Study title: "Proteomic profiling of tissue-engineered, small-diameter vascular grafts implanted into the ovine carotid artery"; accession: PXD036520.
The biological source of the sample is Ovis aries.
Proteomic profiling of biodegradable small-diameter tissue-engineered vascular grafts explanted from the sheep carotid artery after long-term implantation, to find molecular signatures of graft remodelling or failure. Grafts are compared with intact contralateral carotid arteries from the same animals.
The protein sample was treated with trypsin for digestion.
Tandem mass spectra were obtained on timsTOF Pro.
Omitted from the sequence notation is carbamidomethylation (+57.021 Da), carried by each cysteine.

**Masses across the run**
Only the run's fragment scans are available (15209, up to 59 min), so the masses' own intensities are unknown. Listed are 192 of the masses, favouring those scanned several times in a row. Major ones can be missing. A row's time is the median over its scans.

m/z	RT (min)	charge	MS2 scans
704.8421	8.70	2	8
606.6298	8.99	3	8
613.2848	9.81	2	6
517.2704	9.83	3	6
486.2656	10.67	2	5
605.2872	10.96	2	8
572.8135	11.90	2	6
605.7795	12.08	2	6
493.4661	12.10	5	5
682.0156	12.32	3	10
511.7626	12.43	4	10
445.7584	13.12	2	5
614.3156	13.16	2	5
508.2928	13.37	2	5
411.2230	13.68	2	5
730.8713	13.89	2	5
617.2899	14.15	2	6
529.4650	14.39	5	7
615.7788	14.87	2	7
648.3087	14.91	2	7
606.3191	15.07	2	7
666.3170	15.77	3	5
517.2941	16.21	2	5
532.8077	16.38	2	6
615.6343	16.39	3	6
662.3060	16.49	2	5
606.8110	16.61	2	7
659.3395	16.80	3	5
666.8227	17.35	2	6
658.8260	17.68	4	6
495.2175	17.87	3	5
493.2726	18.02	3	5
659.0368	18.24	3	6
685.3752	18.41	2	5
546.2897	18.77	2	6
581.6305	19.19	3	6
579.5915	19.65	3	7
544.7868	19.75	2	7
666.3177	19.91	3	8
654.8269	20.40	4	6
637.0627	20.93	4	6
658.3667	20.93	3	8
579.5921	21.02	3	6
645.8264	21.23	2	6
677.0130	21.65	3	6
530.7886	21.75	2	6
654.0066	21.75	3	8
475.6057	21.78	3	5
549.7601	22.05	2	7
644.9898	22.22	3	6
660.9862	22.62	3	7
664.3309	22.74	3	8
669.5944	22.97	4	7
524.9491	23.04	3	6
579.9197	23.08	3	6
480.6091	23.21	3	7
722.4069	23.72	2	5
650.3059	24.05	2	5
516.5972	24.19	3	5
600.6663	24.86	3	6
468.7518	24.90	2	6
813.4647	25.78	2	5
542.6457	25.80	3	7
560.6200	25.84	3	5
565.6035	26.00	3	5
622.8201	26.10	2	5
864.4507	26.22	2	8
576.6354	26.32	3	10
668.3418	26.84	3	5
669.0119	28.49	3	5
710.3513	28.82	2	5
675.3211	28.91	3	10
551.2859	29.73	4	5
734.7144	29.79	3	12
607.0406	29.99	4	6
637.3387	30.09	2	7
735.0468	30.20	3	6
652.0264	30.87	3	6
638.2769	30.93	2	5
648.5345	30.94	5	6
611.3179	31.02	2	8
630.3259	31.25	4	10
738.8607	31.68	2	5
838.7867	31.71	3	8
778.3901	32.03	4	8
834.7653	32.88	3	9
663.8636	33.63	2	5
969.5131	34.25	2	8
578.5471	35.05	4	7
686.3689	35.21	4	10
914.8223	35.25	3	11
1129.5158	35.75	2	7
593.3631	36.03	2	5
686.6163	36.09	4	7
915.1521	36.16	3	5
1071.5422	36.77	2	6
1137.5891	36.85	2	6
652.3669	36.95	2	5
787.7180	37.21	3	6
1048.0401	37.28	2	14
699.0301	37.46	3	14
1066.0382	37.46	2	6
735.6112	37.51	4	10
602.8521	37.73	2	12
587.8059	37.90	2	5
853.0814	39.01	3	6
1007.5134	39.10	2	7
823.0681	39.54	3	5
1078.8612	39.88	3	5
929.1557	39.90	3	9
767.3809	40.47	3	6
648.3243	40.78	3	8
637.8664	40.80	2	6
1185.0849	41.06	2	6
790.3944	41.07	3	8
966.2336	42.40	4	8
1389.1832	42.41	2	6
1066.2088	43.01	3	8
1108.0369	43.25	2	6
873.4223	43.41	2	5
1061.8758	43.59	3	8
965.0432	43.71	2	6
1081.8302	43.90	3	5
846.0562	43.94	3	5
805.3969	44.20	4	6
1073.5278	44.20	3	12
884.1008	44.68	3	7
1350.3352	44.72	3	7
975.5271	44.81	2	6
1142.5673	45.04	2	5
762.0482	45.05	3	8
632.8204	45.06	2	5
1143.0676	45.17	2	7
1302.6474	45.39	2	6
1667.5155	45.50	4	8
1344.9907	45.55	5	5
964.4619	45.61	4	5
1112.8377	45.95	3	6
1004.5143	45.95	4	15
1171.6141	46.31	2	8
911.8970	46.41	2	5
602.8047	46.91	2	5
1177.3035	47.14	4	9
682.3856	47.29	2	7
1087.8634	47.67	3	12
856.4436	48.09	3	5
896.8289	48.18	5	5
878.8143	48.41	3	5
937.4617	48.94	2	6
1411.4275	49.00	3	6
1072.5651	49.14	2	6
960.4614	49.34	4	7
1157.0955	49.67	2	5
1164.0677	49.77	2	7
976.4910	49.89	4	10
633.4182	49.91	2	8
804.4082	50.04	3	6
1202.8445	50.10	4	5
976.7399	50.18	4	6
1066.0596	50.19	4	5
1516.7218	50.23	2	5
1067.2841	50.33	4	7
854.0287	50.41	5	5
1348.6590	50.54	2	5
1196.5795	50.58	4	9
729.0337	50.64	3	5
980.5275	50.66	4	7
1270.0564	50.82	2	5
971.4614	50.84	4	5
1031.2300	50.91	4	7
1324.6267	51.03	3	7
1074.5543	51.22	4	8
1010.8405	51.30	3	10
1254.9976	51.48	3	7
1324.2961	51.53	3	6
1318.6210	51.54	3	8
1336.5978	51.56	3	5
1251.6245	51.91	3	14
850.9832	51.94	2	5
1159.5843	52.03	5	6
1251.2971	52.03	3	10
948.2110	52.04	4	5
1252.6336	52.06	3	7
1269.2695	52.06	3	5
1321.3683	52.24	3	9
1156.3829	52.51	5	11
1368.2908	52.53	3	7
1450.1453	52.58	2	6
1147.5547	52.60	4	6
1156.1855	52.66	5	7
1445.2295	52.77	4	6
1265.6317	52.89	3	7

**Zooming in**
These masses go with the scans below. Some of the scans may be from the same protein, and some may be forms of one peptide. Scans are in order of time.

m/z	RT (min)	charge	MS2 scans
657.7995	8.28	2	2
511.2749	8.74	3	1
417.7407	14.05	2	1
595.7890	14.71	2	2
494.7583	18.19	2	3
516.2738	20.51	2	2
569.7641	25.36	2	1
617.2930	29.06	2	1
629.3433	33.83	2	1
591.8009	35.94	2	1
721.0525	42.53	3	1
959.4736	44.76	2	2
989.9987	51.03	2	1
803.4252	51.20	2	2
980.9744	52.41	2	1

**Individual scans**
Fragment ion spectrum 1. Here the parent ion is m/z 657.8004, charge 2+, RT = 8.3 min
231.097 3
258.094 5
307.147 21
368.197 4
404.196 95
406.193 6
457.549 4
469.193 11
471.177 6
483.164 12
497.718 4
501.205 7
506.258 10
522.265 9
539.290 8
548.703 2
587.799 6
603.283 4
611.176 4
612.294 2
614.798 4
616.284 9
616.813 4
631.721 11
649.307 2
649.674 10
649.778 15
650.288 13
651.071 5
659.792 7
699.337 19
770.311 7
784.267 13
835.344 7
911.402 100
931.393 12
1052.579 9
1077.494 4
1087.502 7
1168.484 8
Potential peptides:
#1 RVEPGCPDPCK | 99%
Protein: Uncharacterized protein (A0AC11DIZ4)
Labelled peaks: b8 911.40, y3 404.20, y2 307.15, b6 699.34, y5 616.28, b5-NH3 522.27, b10 1168.48, b5 539.29, y4-H2O 501.21, b3-NH3 368.20

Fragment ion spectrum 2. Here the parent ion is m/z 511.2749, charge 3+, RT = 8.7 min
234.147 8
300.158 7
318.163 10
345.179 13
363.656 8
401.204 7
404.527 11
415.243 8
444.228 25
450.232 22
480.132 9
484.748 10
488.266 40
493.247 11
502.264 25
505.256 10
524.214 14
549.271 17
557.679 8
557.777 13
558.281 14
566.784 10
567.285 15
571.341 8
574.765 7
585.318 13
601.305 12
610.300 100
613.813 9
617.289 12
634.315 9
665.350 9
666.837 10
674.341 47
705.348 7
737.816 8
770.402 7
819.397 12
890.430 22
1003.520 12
Potential peptides:
#1 ALKSELANARDESK | 99%
Protein: FERM domain-containing protein (JEQ12_019915, A0A836CQ71)
Labelled peaks: y11^2 610.30, y12^2 674.34, y9^2 502.26, y8 890.43, y10-NH3^2 558.28, y10-H2O^2 557.78, b11^2 585.32, y3-H2O 345.18, y9 1003.52, y7 819.40, y11-H2O^2 601.31, y5-NH3 617.29, y10^2 566.78, y5 634.32, y12-H2O^2 665.35, y2 234.15, y6 705.35, y7-H2O^2 401.20

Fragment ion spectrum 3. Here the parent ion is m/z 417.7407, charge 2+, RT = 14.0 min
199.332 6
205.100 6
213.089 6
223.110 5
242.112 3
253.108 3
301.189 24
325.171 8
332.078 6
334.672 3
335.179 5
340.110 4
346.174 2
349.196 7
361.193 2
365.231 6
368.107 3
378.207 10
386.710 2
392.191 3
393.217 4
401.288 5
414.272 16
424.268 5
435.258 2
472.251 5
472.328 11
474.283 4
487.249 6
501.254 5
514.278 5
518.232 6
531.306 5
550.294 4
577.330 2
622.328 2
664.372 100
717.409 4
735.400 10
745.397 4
Potential peptides:
#1 AVSYLGPK | 98%
Protein: Copper transport protein ATOX1 (ATOX1, Q9XT28)
Labelled peaks: y6 664.37, y3 301.19, y4 414.27, y5 577.33

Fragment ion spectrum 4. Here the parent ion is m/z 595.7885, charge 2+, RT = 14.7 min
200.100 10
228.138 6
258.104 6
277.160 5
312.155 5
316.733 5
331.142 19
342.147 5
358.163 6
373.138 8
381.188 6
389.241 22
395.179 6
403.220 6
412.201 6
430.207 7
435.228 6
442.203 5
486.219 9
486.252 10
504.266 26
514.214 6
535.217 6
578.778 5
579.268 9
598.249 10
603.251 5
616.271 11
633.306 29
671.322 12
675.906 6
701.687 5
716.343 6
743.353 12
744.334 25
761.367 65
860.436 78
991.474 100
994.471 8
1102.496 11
Potential peptides:
#1 AQMVQEDLEK | 99%
Protein: FERM domain-containing protein (JEQ12_019915, A0A836CQ71)
Labelled peaks: y8 991.47, y7 860.44, y6 761.37, y5 633.31, y4 504.27, y6-NH3 744.33, y3 389.24, b3 331.14, y6-H2O 743.35, y9-NH3 1102.50, y4-H2O 486.25, b2 200.10, QEDL internal 486.22, b4 430.21, EDL internal 358.16, b4-H2O 412.20, y6^2 381.19

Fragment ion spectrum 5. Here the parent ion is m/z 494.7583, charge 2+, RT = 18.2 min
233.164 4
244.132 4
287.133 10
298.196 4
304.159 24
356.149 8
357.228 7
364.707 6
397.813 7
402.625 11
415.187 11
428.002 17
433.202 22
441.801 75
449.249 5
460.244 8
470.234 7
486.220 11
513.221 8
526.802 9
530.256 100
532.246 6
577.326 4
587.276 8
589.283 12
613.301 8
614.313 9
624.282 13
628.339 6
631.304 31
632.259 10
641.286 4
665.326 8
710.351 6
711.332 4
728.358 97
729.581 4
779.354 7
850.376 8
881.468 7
Potential peptides:
#1 FLPTPEER | 99%
Protein: A kinase-anchoring proteins AKAP-5 and AKAP-12 calmodulin (CaM)-binding domain-containing protein (JEQ12_018936, A0A836AAT2)
Labelled peaks: y4 530.26, y6 728.36, y5 631.30, y2 304.16, y3 433.20, y3-H2O 415.19, y2-NH3 287.13, y5-H2O 613.30, y6-H2O 710.35, a2 233.16, y6-NH3 711.33

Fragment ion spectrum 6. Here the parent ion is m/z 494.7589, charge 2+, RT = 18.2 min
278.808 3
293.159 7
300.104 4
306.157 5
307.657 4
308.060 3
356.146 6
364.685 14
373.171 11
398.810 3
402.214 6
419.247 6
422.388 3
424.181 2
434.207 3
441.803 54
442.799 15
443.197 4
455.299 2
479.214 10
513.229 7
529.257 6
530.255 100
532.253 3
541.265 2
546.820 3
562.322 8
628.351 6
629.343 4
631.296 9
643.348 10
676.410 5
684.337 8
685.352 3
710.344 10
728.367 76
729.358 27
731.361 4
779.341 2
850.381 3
The same precursor as scan 5 and at about the same time. Recurring here: that scan's y4, y5 and y6.
Potential peptides:
#1 FLPTPEER | 98%
Protein: A kinase-anchoring proteins AKAP-5 and AKAP-12 calmodulin (CaM)-binding domain-containing protein (JEQ12_018936, A0A836AAT2)
Labelled peaks: y4 530.26, y6 728.37, y6^2 364.69, y6-H2O 710.34, y5 631.30, y4-NH3 513.23, PEE internal 356.15, b6 685.35

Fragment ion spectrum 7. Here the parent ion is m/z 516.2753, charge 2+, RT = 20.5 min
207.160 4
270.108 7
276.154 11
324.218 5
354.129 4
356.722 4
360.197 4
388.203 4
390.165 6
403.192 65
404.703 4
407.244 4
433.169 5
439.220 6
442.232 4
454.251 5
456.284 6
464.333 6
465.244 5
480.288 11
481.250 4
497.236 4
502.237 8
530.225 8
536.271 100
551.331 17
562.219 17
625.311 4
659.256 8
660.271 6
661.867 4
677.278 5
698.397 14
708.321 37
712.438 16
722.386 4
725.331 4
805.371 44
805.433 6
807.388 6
Potential peptides:
#1 LLPGDPYEK | 99%
Protein: Uncharacterized protein (LOC101115083, A0AC11BCS5)
Labelled peaks: y4 536.27, y7^2 403.19, y7 805.37, y6 708.32, y2 276.15, PGDPY internal 530.23, PGD internal 270.11, y3 439.22, PYE internal 390.17, GDPY internal 433.17

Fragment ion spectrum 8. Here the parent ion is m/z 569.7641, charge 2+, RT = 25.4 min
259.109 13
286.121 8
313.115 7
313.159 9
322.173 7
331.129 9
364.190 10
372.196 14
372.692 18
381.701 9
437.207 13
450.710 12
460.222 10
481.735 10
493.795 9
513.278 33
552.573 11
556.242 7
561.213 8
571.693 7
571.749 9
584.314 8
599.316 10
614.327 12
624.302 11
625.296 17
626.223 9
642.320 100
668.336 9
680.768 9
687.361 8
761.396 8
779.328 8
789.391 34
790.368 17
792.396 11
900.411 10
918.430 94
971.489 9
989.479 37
Potential peptides:
#1 QRIDEFEAM | 99%
Protein: FERM domain-containing protein (JEQ12_018975, A0A836CZM5)
Labelled peaks: b5 642.32, b7 918.43, b6 789.39, b4 513.28, b5-NH3 625.30, b7-H2O^2 450.71, a5 614.33, b7-H2O 900.41, a6 761.40

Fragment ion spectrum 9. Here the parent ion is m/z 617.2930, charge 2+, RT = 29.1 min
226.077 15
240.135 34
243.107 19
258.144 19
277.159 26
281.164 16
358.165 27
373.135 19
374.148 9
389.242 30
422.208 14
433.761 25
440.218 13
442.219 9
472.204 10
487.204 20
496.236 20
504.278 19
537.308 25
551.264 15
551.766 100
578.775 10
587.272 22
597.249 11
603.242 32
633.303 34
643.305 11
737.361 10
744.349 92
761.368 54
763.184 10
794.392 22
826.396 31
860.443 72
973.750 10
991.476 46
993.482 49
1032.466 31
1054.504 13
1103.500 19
Relative to scan 4, this peptide measures about 43.01 Da heavier. The peaks in common include scan 4's y3, y5, y6, y7 and y8. Shifted by that mass: scan 4's b2 to 243.11, b3 to 374.15.
Potential peptides:
#1 (+43.01)-AQMVQEDLEK | 65%
#2 something else | 35%
Protein: FERM domain-containing protein (JEQ12_019915, A0A836CQ71), if the peptide is right
Labelled peaks: y9-NH3^2 551.77, y6-NH3 744.35, y7 860.44, y6 761.37, y8 991.48, y5 633.30, y3 389.24, y8^2 496.24, EDLE internal 487.20, y2-H2O 258.14, QED internal 373.14, b2 243.11, y9-H2O^2 551.26, y7-NH3^2 422.21, VQED internal 472.20, b3 374.15

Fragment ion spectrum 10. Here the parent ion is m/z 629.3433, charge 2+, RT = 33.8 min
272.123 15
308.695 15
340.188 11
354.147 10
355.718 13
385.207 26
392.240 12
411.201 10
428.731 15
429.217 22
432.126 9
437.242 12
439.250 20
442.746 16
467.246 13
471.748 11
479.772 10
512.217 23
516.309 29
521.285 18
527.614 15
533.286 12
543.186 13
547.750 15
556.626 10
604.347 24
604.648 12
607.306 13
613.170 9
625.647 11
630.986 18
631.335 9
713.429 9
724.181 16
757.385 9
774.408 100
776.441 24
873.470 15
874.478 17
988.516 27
Potential peptides:
#1 GVIDVGNSLIDR | 90%
Protein: Spectrin alpha, non-erythrocytic 1 (SPTAN1, A0AC11B4H6)
Labelled peaks: y7 774.41, y4 516.31, y9 988.52, b4 385.21, DVG internal 272.12, y8-NH3^2 428.73, y8 873.47, y8^2 437.24, y7-NH3 757.39

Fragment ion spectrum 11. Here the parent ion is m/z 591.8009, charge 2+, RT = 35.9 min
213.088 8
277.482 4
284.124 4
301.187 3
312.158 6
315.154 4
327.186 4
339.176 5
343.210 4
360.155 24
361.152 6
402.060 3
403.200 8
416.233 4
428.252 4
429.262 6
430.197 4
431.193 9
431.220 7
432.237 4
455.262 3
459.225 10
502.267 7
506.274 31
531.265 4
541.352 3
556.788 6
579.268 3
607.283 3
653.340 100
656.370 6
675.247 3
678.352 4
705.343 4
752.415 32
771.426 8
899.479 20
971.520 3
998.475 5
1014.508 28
Potential peptides:
#1 APDFVFYAPR | 99%
Protein: FERM domain-containing protein (JEQ12_019915, A0A836CQ71)
Labelled peaks: y5 653.34, y6 752.42, y4 506.27, y8 1014.51, PDF internal 360.16, y7 899.48, PDFV internal 459.23, b4 431.19, a4 403.20, PD internal 213.09, y3 343.21, b3 284.12

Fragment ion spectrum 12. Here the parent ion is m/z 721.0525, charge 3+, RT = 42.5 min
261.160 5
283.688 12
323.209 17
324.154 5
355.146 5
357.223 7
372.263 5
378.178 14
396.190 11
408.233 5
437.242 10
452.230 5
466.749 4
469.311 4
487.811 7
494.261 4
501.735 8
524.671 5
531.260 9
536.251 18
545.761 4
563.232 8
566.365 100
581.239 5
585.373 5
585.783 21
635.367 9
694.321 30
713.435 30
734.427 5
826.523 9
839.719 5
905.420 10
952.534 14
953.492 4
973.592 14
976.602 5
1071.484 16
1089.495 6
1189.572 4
Potential peptides:
#1 CPPPELPGGPSVFIFPPKPK | 99%
Protein: Uncharacterized protein (A0AC11DIZ4)
Labelled peaks: y5 566.37, y6 713.44, b6 694.32, PPK internal 323.21, b11-H2O 1071.48, y8 973.59, y18^2 952.53, y5^2 283.69, PGGPS internal 396.19, b9 905.42, PPEL internal 437.24, y7 826.52, b5-H2O 563.23, y6^2 357.22, b11 1089.50, b3 355.15, y14^2 734.43, y3 372.26, FI internal 261.16, b5 581.24, PPE internal 324.15, y4 469.31, PELPG internal 494.26

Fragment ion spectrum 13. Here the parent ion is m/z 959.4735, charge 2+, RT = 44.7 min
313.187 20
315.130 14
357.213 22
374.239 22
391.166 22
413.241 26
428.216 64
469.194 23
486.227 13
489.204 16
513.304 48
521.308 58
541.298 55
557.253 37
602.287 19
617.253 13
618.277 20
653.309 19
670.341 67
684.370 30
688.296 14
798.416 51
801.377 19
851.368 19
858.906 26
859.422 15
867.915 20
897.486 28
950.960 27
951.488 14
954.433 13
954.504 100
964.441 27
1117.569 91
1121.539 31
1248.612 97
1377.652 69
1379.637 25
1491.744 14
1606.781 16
Potential peptides:
#1 IAQDLEMYGVNYFNIK | 99%
Protein: FERM domain-containing protein (JEQ12_019915, A0A836CQ71)
Labelled peaks: y8 954.50, y10 1248.61, y9 1117.57, y11 1377.65, b6 670.34, b4 428.22, y4 521.31, b5 541.30, y6 798.42, a5 513.30, y5 684.37, y7 897.49, prec-NH3^2 950.96, b8 964.44, y14-NH3^2 858.91, b12-H2O 1379.64, y3-NH3 357.21, y3 374.24, b3 313.19, b6-NH3 653.31, b7 801.38, DLEM internal 489.20, AQD internal 315.13

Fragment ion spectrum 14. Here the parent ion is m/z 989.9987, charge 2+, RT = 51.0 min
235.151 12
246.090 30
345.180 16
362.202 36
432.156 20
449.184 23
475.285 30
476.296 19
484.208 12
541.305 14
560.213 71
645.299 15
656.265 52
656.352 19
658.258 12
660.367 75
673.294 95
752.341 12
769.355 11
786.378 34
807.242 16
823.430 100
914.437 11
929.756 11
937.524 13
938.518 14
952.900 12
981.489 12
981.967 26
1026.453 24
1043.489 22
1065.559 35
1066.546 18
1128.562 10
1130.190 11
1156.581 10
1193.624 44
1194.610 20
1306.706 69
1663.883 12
Potential peptides:
#1 NMADQIIQEIYGQIQSK | 99%
Protein: Transketolase (JEQ12_008381, A0A6P3EPF2)
Labelled peaks: y7 823.43, b6 673.29, y6 660.37, b5 560.21, y11 1306.71, b6-NH3 656.27, y10 1193.62, y3 362.20, y9 1065.56, b7 786.38, b2 246.09, y4 475.29, b9-NH3 1026.45, b9 1043.49, b4 432.16, y3-NH3 345.18, a6 645.30, prec-NH3^2 981.49, b7-NH3 769.36, b8 914.44, b10 1156.58

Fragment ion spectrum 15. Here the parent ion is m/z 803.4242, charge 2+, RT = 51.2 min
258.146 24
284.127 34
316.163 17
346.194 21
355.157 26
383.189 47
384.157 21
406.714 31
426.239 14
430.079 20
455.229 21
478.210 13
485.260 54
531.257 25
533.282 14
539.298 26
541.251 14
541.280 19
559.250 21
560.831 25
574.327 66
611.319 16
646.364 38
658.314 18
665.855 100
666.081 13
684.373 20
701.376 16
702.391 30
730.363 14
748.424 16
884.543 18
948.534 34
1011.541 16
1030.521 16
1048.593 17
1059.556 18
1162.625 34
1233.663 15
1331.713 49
Potential peptides:
#1 GFAPADVFVQWLQK | 99%
Protein: Ig mu chain C region (JEQ12_008126, A0A835ZX73)
Labelled peaks: y11^2 665.86, y4 574.33, PADV internal 383.19, y7 948.53, y9 1162.63, y5 702.39, APAD internal 355.16, a6 531.26, y2-NH3 258.15, b6 559.25, b7 658.31, FAP internal 316.16, y12^2 701.38, y10 1233.66, b6-H2O 541.25

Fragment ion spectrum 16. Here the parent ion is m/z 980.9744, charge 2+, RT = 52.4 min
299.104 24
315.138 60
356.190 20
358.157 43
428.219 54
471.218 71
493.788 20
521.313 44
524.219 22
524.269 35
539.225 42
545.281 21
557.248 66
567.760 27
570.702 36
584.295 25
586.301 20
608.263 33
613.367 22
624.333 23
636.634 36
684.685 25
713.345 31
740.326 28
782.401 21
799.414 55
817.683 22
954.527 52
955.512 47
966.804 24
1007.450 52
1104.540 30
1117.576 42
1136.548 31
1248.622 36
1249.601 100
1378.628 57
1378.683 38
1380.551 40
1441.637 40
Potential peptides:
#1 (+43.01)-IAQDLEMYGVNYFNIK | 40%
#2 something else | 60%
Protein: FERM domain-containing protein (JEQ12_019915, A0A836CQ71), if the peptide is right
Labelled peaks: b4 471.22, b8 1007.45, y4 521.31, NYFN internal 539.23, y9 1117.58, y10 1248.62, b6 713.35, b5 584.30, b3 356.19

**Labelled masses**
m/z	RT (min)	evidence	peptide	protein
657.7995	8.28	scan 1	RVEPGCPDPCK	Uncharacterized protein (A0AC11DIZ4)
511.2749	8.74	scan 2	ALKSELANARDESK	FERM domain-containing protein (A0A836CQ71)
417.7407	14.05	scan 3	AVSYLGPK	ATOX1
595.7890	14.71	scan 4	AQMVQEDLEK	FERM domain-containing protein (A0A836CQ71)
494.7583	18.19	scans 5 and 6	FLPTPEER	A kinase-anchoring proteins AKAP-5 and AKAP-12 calmodulin (CaM)-binding domain-containing protein (A0A836AAT2)
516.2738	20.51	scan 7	LLPGDPYEK	Uncharacterized protein (A0AC11BCS5)
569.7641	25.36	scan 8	QRIDEFEAM	FERM domain-containing protein (A0A836CZM5)
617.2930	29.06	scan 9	(+43.01)-AQMVQEDLEK (uncertain)	FERM domain-containing protein (A0A836CQ71), if the peptide is right
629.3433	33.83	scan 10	GVIDVGNSLIDR	SPTAN1
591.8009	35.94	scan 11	APDFVFYAPR	FERM domain-containing protein (A0A836CQ71)
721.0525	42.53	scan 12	CPPPELPGGPSVFIFPPKPK	Uncharacterized protein (A0AC11DIZ4)
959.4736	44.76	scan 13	IAQDLEMYGVNYFNIK	FERM domain-containing protein (A0A836CQ71)
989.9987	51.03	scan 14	NMADQIIQEIYGQIQSK	Transketolase (A0A6P3EPF2)
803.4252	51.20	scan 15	GFAPADVFVQWLQK	Ig mu chain C region (A0A835ZX73)
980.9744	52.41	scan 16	(+43.01)-IAQDLEMYGVNYFNIK (only a guess)	FERM domain-containing protein (A0A836CQ71), if the peptide is right

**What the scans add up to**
- Scans 1 and 12: 2 peptides of Uncharacterized protein (A0AC11DIZ4). These scans cover residues 65-75 and 79-98 of its 624 residues.
- Scans 2, 4, 11 and 13: 4 peptides of FERM domain-containing protein (JEQ12_019915, A0A836CQ71). These scans cover residues 277-292, 347-356, 532-541 and 607-620 of its 660 residues. Scans 9 and 16 may belong here too.